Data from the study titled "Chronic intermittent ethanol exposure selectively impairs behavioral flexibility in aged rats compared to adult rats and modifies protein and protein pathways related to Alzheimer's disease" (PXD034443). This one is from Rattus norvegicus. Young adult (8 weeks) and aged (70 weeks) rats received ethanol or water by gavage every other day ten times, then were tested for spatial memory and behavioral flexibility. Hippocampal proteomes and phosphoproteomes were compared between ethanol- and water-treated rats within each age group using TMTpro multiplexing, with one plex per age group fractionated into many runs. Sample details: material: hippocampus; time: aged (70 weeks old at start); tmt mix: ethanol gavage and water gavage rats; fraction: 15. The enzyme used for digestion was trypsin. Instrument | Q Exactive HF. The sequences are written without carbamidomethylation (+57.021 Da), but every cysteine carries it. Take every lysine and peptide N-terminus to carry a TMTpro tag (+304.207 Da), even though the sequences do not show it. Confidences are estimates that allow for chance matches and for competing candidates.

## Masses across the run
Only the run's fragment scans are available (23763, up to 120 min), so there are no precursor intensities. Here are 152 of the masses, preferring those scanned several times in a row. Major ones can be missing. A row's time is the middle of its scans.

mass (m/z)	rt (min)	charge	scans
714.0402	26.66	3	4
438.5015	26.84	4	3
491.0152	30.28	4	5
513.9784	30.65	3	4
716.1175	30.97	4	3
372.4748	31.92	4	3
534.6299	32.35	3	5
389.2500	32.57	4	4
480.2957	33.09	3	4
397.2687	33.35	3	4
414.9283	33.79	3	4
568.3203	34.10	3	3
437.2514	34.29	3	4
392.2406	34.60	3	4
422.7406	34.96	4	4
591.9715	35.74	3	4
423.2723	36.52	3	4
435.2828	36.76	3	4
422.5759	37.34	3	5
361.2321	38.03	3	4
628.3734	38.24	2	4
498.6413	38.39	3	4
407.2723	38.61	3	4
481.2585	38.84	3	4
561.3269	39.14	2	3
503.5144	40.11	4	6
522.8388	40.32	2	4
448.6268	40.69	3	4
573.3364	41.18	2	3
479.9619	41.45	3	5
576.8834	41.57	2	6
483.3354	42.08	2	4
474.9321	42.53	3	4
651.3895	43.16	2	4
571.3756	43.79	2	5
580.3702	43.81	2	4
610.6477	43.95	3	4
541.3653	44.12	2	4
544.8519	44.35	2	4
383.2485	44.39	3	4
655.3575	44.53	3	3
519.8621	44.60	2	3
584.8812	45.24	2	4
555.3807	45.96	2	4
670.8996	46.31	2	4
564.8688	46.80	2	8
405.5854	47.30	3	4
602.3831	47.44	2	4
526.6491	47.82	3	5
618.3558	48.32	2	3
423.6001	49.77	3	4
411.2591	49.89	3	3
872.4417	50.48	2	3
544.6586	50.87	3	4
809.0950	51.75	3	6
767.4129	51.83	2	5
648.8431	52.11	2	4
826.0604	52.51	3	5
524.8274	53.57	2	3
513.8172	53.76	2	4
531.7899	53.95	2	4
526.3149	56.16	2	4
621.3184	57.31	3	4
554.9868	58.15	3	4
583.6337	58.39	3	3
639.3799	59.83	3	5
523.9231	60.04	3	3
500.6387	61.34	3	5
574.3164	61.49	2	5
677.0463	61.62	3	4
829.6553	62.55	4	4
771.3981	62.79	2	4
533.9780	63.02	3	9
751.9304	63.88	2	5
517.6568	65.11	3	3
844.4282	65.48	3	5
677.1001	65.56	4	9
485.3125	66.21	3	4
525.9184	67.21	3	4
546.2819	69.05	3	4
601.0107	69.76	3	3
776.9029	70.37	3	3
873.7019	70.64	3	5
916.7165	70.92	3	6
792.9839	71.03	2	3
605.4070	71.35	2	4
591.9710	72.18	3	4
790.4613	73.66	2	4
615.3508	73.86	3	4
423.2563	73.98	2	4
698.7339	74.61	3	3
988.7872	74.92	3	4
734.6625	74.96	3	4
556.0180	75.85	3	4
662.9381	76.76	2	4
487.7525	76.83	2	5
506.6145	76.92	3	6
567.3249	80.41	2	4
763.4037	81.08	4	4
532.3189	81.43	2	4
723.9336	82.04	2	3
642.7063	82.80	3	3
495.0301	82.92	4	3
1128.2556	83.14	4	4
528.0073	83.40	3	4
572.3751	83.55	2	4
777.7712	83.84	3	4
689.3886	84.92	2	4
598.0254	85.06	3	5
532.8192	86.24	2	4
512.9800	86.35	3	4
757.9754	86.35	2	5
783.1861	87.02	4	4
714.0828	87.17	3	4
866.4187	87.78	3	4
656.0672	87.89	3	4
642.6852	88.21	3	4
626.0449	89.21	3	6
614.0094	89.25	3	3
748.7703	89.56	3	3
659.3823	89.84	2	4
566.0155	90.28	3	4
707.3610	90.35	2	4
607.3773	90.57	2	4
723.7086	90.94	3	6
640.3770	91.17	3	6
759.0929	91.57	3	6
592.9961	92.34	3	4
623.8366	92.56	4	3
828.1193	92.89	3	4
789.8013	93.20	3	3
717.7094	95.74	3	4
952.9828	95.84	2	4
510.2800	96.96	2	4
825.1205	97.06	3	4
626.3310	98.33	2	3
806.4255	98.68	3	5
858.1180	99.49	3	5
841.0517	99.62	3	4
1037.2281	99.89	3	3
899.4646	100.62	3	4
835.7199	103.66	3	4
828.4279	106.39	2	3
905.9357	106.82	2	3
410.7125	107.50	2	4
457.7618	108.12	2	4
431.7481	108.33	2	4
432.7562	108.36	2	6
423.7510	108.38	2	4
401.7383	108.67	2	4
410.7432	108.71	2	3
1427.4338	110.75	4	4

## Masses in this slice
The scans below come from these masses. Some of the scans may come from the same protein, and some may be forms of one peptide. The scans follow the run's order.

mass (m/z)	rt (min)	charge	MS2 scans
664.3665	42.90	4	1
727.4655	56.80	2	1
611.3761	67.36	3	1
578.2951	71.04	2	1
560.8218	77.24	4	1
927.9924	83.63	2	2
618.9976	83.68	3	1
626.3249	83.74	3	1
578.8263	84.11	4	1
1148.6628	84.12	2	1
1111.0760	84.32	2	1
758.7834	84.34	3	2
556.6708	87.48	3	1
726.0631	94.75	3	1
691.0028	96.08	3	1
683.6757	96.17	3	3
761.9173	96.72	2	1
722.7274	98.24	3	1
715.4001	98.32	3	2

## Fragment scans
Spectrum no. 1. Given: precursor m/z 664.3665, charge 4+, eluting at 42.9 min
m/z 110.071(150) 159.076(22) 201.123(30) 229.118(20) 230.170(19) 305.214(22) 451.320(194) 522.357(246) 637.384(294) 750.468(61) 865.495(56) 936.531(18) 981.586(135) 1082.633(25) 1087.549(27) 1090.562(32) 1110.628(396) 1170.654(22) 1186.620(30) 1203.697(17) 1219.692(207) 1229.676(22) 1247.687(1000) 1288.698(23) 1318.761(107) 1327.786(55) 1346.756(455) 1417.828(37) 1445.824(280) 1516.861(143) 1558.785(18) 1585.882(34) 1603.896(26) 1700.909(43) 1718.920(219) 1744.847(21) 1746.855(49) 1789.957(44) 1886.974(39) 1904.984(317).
Best hit: KEDEHVVASDADLDAK 99%
Protein: Islet cell autoantigen 1 (Ica1, Q63054)
Assigned peaks: 1247.687: b5; 1346.756: b6; 1110.628: b4; 1904.984: b12; 637.384: y3; 1445.824: b7; 522.357: y2; 1718.920: b10; 1219.692: a5; 451.320: y1; 110.071: imm H; 1516.861: b8; 981.586: b3; 1318.761: a6; 750.468: y4; 865.495: y5; 1789.957: b11; 1700.909: b10-H2O; 1886.974: b12-H2O; 1417.828: a7; 1585.882: b9-H2O; 201.123: internal DL-CO; 1603.896: b9; 1082.633: a4; 305.214: tag ion; 159.076: internal AS; 1229.676: b5-H2O; 229.118: internal DL; 936.531: y6

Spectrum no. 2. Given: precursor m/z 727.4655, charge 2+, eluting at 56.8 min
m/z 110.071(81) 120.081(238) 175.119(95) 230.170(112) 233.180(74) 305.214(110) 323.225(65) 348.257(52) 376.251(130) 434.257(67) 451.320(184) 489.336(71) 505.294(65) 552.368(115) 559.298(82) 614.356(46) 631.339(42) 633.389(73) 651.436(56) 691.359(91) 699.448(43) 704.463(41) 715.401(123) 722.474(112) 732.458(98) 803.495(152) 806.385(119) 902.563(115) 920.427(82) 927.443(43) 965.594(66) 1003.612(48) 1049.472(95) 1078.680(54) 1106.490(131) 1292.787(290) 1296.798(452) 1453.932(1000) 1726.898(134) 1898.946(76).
Best hit: ALGSVAVTK 99%
Protein: Transgelin-3 (Tagln3, P37805)
Assigned peaks: 1453.932: parent; 451.320: y1; 803.495: b6; 376.251: b1; 552.368: y2; 902.563: b7; 722.474: y4; 305.214: tag ion; 732.458: b5; 633.389: b4; 489.336: b2; 965.594: y7; 651.436: y3; 1078.680: y8; 348.257: a1; 1003.612: b8; 704.463: y4-H2O

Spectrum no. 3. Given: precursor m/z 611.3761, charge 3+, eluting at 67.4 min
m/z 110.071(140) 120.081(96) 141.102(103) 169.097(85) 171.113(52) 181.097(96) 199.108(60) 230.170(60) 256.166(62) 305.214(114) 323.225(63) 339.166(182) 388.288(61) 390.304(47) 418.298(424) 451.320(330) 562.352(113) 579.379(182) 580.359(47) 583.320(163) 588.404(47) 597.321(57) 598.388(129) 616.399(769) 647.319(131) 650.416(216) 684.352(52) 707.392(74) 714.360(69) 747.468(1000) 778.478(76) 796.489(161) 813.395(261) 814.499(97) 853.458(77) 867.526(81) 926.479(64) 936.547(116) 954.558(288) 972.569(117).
Best hit: LPTPTASLPAQK 99%
Protein: WW domain-containing adaptor with coiled-coil (Wac, A0ABZ3NNR9)
Assigned peaks: 747.468: y4; 616.399: b3; 418.298: b1; 451.320: y1; 954.558: b7-H2O; 650.416: y3; 579.379: y2; 796.489: b5-H2O; 598.388: b3-H2O; 972.569: b7; 305.214: tag ion; 562.352: y2-NH3; 141.102: internal PA-CO; 814.499: b5; 181.097: internal PT-H2O; 169.097: internal PA; 867.526: b6-H2O; 199.108: internal PT; 171.113: internal PT-CO; 588.404: a3; 390.304: a1

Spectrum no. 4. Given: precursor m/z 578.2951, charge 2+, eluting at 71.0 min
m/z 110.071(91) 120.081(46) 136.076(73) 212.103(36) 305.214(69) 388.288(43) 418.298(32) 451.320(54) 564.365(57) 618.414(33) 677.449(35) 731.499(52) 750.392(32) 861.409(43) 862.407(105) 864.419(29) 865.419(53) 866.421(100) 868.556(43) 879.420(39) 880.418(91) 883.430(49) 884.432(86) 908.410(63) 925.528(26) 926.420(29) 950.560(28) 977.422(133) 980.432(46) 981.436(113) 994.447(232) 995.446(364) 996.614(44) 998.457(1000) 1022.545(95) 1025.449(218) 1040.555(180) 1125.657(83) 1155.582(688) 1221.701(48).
Best hit: unidentified

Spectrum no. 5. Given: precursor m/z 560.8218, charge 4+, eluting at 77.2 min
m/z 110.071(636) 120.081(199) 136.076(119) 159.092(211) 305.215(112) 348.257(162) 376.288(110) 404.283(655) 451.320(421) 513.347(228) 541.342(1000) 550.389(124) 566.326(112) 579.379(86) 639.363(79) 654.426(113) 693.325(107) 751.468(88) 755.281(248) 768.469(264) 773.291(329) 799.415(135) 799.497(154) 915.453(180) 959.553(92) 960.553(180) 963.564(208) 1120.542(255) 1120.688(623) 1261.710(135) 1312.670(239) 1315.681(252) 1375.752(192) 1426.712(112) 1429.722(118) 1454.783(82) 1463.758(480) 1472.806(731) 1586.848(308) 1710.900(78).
Best hit: VHINPNSLFDVQVK plus a sodium ion in place of a proton (+21.982 Da), site not determined 90%
Protein: Glycogen phosphorylase, muscle form (Pygm, P09812)
Assigned peaks: 541.342: b2; 1472.806: y10; 404.283: b1; 110.071: imm H; 1463.758: b10; 451.320: y1; 1586.848: y11; 768.469: b4; 513.347: a2; 120.081: imm F; 1375.752: y9; 1261.710: y8; 550.389: y2; 654.426: b3; 305.215: tag ion; 376.288: a1; 1454.783: y10-H2O

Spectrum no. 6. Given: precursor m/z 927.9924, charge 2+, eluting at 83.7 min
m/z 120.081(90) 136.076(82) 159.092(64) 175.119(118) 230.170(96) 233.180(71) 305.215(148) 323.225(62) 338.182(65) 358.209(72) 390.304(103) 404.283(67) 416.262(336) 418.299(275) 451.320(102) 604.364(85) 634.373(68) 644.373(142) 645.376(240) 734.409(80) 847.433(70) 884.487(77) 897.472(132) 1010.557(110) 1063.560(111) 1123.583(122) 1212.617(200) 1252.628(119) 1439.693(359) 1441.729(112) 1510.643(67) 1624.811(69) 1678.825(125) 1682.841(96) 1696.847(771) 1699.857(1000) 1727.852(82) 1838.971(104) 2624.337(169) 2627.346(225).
Best hit: IGEEYISDLDQLR 90%
Protein: Glycogen phosphorylase, muscle form (Pygm, P09812)
Assigned peaks: 416.262: y3; 418.299: b1; 305.215: tag ion; 644.373: y5; 175.119: y1; 390.304: a1; 604.364: b3; 136.076: imm Y

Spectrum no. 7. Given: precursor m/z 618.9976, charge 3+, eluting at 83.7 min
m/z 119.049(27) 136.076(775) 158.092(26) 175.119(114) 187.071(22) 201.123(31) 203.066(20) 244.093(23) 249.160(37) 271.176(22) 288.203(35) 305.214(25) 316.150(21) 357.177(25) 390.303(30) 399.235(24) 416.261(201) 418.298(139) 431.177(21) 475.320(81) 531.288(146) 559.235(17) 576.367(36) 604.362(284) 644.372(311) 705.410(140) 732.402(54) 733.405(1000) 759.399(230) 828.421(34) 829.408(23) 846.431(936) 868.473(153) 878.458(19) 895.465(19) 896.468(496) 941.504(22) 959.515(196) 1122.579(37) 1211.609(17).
Same neutral mass as scan 6, in a different charge state and at about the same time. Shared peaks include scan 6's b1, b3, y1, y3 and y5.
Best hit: IGEEYISDLDQLR 99%
Protein: Glycogen phosphorylase, muscle form (Pygm, P09812)
Assigned peaks: 733.405: b4; 846.431: y7; 136.076: imm Y; 896.468: b5; 644.372: y5; 604.362: b3; 759.399: y6; 416.261: y3; 959.515: y8; 868.473: a5; 531.288: y4; 705.410: a4; 418.298: b1; 175.119: y1; 475.320: b2; 1122.579: y9; 576.367: a3; 288.203: y2; 828.421: y7-H2O; 201.123: internal IS; 390.303: a1; 158.092: y1-NH3; 357.177: internal LDQ; 305.214: tag ion; 399.235: y3-NH3; 244.093: internal DQ; 829.408: y7-NH3; 941.504: y8-H2O; 271.176: y2-NH3; 187.071: internal GE; 316.150: internal ISD; 431.177: internal SDLD; 203.066: internal SD; 878.458: b5-H2O; 1211.609: b8

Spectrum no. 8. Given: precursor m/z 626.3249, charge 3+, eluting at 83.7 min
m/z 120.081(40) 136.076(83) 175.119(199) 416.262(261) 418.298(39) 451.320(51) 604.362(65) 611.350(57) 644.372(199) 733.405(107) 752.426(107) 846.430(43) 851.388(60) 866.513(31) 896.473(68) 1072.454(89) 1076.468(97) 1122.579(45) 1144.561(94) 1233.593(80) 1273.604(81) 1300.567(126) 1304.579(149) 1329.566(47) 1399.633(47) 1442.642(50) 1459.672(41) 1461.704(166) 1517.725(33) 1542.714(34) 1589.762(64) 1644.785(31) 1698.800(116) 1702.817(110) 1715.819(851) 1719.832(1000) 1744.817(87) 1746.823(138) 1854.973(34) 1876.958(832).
Best hit: no peptide assigned

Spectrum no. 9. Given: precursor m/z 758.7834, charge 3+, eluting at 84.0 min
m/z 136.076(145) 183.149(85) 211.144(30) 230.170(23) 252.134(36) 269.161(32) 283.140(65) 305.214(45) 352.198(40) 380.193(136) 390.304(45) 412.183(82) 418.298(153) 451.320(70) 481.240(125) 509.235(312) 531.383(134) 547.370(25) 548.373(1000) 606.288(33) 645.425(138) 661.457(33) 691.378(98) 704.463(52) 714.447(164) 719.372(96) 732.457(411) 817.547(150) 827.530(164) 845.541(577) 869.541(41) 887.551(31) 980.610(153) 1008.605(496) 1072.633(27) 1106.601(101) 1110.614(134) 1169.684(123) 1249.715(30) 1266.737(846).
Best hit: LINSLYPPGQEPIPK 99%
Protein: Transgelin-3 (Tagln3, P37805)
Assigned peaks: 548.373: y2; 1266.737: y9; 845.541: b5; 1008.605: b6; 732.457: b4; 509.235: internal PPGQE; 714.447: b4-H2O; 827.530: b5-H2O; 980.610: a6; 418.298: b1; 817.547: a5; 136.076: imm Y; 645.425: b3; 380.193: internal PPGQ; 531.383: b2; 1169.684: y8; 183.149: internal PI-CO; 412.183: internal PGQE; 451.320: y1; 283.140: internal PGQ; 704.463: a4; 305.214: tag ion; 390.304: a1; 869.541: y5-H2O; 252.134: internal PPG; 606.288: internal PPGQEP; 661.457: y3; 887.551: y5; 211.144: internal PI; 1249.715: y9-NH3; 1072.633: y7

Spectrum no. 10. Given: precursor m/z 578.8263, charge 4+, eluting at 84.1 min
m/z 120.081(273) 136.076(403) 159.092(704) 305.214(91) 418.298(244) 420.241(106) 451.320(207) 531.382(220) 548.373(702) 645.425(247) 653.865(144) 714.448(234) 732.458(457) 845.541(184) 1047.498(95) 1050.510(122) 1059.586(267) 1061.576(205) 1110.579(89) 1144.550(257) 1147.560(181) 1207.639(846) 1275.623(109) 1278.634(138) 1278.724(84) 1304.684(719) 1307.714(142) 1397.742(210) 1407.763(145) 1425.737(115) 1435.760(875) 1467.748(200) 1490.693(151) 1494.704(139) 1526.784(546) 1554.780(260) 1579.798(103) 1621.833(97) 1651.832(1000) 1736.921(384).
Compared with scan 9, the neutral mass is about 37.95 Da heavier. The peaks in common include scan 9's b1, b2, b3, b4, b5, y1 and y2. Moved by the same mass: scan 9's y7 to 1110.579, y8 to 1207.639, y9 to 1304.684.
Best hit: LINSLYPPGQEPIPK with a calcium ion in place of two protons (+37.947 Da); the site is not settled 90%
Protein: Transgelin-3 (Tagln3, P37805)
Assigned peaks: 1651.832: b12; 1207.639: y8; 1304.684: y9; 548.373: y2; 1526.784: a11; 732.458: b4; 136.076: imm Y; 1554.780: b11; 645.425: b3; 418.298: b1; 714.448: b4-H2O; 531.382: b2; 451.320: y1; 1467.748: y10; 845.541: b5; 305.214: tag ion; 1110.579: y7

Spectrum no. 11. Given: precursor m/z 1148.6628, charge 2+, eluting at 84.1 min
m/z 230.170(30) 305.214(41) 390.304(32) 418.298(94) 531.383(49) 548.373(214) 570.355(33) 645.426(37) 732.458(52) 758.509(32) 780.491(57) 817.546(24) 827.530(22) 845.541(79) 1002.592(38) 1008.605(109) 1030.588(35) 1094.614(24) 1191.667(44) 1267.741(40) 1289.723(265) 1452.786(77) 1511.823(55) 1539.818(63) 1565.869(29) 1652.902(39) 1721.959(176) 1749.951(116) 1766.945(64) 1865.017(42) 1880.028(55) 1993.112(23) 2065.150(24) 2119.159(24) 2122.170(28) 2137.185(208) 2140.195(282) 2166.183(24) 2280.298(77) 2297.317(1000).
Relative to scan 9, the neutral mass is about 21.98 Da heavier. Shared peaks include that scan's b1, b2, b3, b4, b5, b6 and y2. Moved by the same mass: that scan's y7 to 1094.614, y8 to 1191.667.
Best hit: LINSLYPPGQEPIPK with a sodium ion in place of a proton (+21.982 Da) (unlocalised) 90%
Protein: Transgelin-3 (Tagln3, P37805)
Assigned peaks: 548.373: y2; 1008.605: b6; 418.298: b1; 845.541: b5; 732.458: b4; 531.383: b2; 1191.667: y8; 305.214: tag ion; 645.426: b3; 758.509: y4; 390.304: a1; 817.546: a5; 1094.614: y7; 827.530: b5-H2O

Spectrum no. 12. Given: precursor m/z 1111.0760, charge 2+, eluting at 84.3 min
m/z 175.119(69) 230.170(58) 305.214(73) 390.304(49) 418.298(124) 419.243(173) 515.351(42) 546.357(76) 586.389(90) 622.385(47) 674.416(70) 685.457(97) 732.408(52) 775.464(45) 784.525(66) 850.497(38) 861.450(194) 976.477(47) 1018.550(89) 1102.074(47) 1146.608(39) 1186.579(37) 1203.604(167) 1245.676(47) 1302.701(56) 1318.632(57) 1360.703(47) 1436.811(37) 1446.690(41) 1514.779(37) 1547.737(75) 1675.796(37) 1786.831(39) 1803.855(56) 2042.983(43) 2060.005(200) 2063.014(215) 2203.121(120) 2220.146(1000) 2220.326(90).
Best hit: LQQTQN[+0.9840]QVDEVVDIMR 99%
Protein: Vesicle-associated membrane protein 3 (Vamp3, P63025)
Assigned peaks: 861.450: y7; 419.243: y3; 1203.604: y10; 418.298: b1; 1018.550: b6; 546.357: b2; 1547.737: y13; 305.214: tag ion; 674.416: b3; 175.119: y1; 1318.632: y11; 1803.855: y15; 732.408: y6; 390.304: a1; 1245.676: b8; 976.477: y8; 1102.074: parent-H2O(2+); 1360.703: b9; 775.464: b4; 1446.690: y12; 1146.608: b7; 1786.831: y15-NH3; 1675.796: y14; 1186.579: y10-NH3

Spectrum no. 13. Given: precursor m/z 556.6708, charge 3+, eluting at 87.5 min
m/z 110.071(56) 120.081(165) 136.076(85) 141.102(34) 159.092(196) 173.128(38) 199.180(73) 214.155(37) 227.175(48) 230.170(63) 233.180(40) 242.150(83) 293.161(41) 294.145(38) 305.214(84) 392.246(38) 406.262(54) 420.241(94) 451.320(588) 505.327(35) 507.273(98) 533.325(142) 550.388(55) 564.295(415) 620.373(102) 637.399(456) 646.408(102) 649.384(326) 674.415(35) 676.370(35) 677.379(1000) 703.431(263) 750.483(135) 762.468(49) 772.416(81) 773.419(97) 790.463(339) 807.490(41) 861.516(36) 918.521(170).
Best hit: SDGLLQLWK 99%
Protein: Pleckstrin homology-like domain family A member 1 (Phlda1, Q9QZA1)
Assigned peaks: 677.379: b4; 451.320: y1; 637.399: y2; 564.295: b3; 790.463: b5; 649.384: a4; 159.092: imm W; 918.521: b6; 750.483: y3; 620.373: y2-NH3; 507.273: b2; 305.214: tag ion; 242.150: internal LQ; 199.180: internal LL-CO; 762.468: a5; 227.175: internal LL; 392.246: b1; 214.155: internal LQ-CO; 861.516: y4-NH3

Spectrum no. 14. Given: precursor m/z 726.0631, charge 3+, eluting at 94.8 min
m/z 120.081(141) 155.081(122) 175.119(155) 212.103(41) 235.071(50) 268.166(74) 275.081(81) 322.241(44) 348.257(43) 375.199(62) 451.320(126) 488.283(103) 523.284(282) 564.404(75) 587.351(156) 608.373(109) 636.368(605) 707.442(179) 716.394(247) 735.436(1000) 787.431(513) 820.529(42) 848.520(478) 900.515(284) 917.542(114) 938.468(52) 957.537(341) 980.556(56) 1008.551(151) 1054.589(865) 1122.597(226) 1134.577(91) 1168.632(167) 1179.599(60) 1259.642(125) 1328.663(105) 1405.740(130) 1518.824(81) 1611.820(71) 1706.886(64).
Best hit: W[+31.9898]LVLCNPGLAEVIAER 90%
Protein: Glycogen phosphorylase, muscle form (Pygm, P09812)
Assigned peaks: 735.436: b3; 1054.589: y10; 636.368: b2; 787.431: y7; 848.520: b4; 957.537: y9; 900.515: y8; 523.284: b1; 716.394: y6; 1122.597: b6; 707.442: a3; 1168.632: y11; 587.351: y5; 175.119: y1; 1008.551: b5; 1259.642: b8-NH3; 155.081: internal PG; 608.373: a2; 1328.663: y12; 488.283: y4; 275.081: internal CN; 268.166: internal PGL; 375.199: y3; 980.556: a5; 820.529: a4; 212.103: internal NP

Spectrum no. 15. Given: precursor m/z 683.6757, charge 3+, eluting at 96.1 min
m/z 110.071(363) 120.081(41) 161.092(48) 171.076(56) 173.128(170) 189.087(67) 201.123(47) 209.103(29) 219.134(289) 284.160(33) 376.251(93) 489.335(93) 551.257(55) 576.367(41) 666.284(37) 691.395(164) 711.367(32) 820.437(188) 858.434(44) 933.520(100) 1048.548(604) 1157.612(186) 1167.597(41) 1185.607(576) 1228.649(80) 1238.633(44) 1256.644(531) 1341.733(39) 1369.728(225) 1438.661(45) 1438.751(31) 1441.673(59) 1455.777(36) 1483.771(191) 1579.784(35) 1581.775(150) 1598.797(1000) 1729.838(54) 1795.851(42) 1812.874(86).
Best hit: AISDELDHALNDMTSI 99%
Protein: a variant or close relative of Tropomyosin alpha-1 chain (Tpm1, P04692)
Assigned peaks: 1598.797: b12; 1048.548: b7; 1185.607: b8; 1256.644: b9; 110.071: imm H; 219.134: y2; 1369.728: b10; 1483.771: b11; 820.437: b5; 1157.612: a8; 691.395: b4; 1581.775: b12-NH3; 933.520: b6; 376.251: b1; 489.335: b2; 1812.874: b14-H2O; 1228.649: a9; 189.087: internal TS; 171.076: internal TS-H2O; 1729.838: b13; 161.092: internal TS-CO; 201.123: y2-H2O; 1238.633: b9-H2O; 576.367: b3; 1167.597: b8-H2O; 1341.733: a10; 1455.777: a11; 209.103: internal HA

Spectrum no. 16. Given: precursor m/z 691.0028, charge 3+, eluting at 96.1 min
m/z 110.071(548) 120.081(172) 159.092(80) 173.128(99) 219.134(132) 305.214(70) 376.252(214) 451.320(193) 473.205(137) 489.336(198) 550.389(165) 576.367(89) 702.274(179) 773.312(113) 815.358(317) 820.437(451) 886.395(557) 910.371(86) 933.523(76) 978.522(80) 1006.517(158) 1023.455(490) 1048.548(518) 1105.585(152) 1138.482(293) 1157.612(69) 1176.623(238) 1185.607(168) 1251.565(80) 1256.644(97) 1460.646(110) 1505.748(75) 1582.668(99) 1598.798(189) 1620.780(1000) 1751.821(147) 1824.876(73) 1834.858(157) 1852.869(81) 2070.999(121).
Against scan 15, the neutral mass is about 21.98 Da heavier. The peaks in common include that scan's b2, b3, b5, b6, b7, b8, b9 and y2. Moved by the same mass: that scan's b12 to 1620.780, b13 to 1751.821.
Best hit: AISDELDHALNDMTSI with a sodium ion in place of a proton (+21.982 Da) (unlocalised) 90%
Protein: a variant or close relative of Tropomyosin alpha-1 chain (Tpm1, P04692)
Assigned peaks: 1620.780: b12; 886.395: y8; 110.071: imm H; 1048.548: b7; 1023.455: y9; 820.437: b5; 815.358: y7; 1138.482: y10; 376.252: b1; 489.336: b2; 702.274: y6; 1185.607: b8; 1834.858: b14-H2O; 1751.821: b13; 219.134: y2; 2070.999: parent; 1582.668: y14; 1256.644: b9; 576.367: b3; 1852.869: b14; 1251.565: y11; 933.523: b6; 1824.876: a14; 305.214: tag ion; 1157.612: a8

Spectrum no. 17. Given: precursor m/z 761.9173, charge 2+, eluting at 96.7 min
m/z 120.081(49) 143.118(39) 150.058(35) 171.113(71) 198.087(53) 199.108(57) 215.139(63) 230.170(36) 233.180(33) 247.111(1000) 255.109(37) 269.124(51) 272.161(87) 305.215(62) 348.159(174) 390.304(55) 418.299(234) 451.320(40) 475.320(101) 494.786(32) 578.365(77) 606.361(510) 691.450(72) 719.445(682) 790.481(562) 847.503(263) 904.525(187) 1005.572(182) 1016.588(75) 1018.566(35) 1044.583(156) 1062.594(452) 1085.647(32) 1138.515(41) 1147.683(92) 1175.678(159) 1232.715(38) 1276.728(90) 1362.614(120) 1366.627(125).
Best hit: LGMIAGGTGITPM 99%
Protein: NADH-cytochrome b5 reductase 2 (Cyb5r2, Q6AY12) (or a close relative)
Assigned peaks: 247.111: y2; 719.445: b4; 790.481: b5; 606.361: b3; 1062.594: b9; 847.503: b6; 418.299: b1; 904.525: b7; 1005.572: b8; 348.159: y3; 1175.678: b10; 1044.583: b9-H2O; 475.320: b2; 1147.683: a10; 1276.728: b11; 272.161: internal TGI; 578.365: a3; 691.450: a4; 171.113: internal GI; 215.139: internal IT; 305.215: tag ion; 199.108: internal TP; 390.304: a1; 143.118: internal GI-CO; 150.058: y1

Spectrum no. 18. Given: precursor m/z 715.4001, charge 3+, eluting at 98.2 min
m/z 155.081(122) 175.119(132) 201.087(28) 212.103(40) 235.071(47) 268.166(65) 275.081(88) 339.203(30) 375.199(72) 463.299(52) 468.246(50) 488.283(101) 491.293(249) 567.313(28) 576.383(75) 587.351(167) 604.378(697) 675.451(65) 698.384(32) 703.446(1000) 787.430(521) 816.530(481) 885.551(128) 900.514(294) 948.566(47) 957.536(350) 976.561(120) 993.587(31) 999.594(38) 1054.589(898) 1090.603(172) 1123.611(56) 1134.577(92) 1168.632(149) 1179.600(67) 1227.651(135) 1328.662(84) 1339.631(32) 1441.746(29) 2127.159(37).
Against scan 14, this peptide measures about 31.99 Da lighter. Shared peaks include scan 14's y4, y5, y7, y8, y9, y10, y11 and y12. Moved by the same mass: that scan's b1 to 491.293, b2 to 604.378, b3 to 703.446, b4 to 816.530, b5 to 976.561.
Best hit: WLVLCNPGLAEVIAER 99%
Protein: Glycogen phosphorylase, muscle form (Pygm, P09812)
Assigned peaks: 703.446: b3; 1054.589: y10; 604.378: b2; 787.430: y7; 816.530: b4; 957.536: y9; 900.514: y8; 491.293: b1; 1090.603: b6; 587.351: y5; 1168.632: y11; 1227.651: b8-NH3; 175.119: y1; 155.081: internal PG; 976.561: b5; 488.283: y4; 275.081: internal CN; 1328.662: y12; 576.383: a2; 375.199: y3; 268.166: internal PGL; 675.451: a3; 463.299: a1; 468.246: internal PGLAE; 948.566: a5; 212.103: internal NP; 698.384: y6-H2O; 339.203: internal PGLA; 1441.746: y13; 567.313: internal PGLAEV; 201.087: internal AE

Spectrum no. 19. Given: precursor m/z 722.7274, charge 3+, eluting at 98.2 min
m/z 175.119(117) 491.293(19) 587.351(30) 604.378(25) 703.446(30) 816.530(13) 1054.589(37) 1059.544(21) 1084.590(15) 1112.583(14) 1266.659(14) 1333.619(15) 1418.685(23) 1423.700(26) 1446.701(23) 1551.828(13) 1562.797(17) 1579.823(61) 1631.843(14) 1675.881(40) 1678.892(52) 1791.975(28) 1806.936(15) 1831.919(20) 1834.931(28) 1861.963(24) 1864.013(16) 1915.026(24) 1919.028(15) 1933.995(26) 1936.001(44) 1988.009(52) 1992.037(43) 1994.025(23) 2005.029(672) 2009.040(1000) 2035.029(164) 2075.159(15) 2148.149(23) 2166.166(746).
Best hit: unknown

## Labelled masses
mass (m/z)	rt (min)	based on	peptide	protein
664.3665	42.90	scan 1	KEDEHVVASDADLDAK	Ica1
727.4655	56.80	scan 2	ALGSVAVTK	Tagln3
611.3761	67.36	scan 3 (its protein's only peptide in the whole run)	LPTPTASLPAQK	Wac (rests on one peptide)
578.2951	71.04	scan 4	unlabelled	-
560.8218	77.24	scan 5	VHINPNSLFDVQVK, carrying a sodium ion in place of a proton (+21.982 Da) at an undetermined site	Pygm
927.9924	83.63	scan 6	IGEEYISDLDQLR	Pygm
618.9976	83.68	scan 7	IGEEYISDLDQLR	Pygm
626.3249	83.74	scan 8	unlabelled	-
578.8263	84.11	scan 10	LINSLYPPGQEPIPK with a calcium ion in place of two protons (+37.947 Da); the site is not settled	Tagln3
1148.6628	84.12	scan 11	LINSLYPPGQEPIPK, carrying a sodium ion in place of a proton (+21.982 Da) at an undetermined site	Tagln3
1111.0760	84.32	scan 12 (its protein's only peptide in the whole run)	LQQTQN[+0.9840]QVDEVVDIMR	Vamp3 (rests on one peptide)
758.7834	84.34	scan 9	LINSLYPPGQEPIPK	Tagln3
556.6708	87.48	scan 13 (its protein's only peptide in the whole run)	SDGLLQLWK	Phlda1 (rests on one peptide)
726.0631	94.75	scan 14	W[+31.9898]LVLCNPGLAEVIAER	Pygm
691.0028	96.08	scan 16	AISDELDHALNDMTSI, carrying a sodium ion in place of a proton (+21.982 Da) at an undetermined site	a variant or close relative of Tpm1
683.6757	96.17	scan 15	AISDELDHALNDMTSI	a variant or close relative of Tpm1
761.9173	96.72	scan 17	LGMIAGGTGITPM	Cyb5r2 (or a close relative)
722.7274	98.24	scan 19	unlabelled	-
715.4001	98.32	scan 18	WLVLCNPGLAEVIAER	Pygm

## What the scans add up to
- Scans 2, 9, 10 and 11: 2 peptides of Transgelin-3 (Tagln3, P37805). These scans cover residues 65-79 and 131-139 of its 199 residues.
- Scans 5, 6, 7, 14 and 18: 3 peptides of Glycogen phosphorylase, muscle form (Pygm, P09812). These scans cover residues 492-520 and 556-569 of its 842 residues.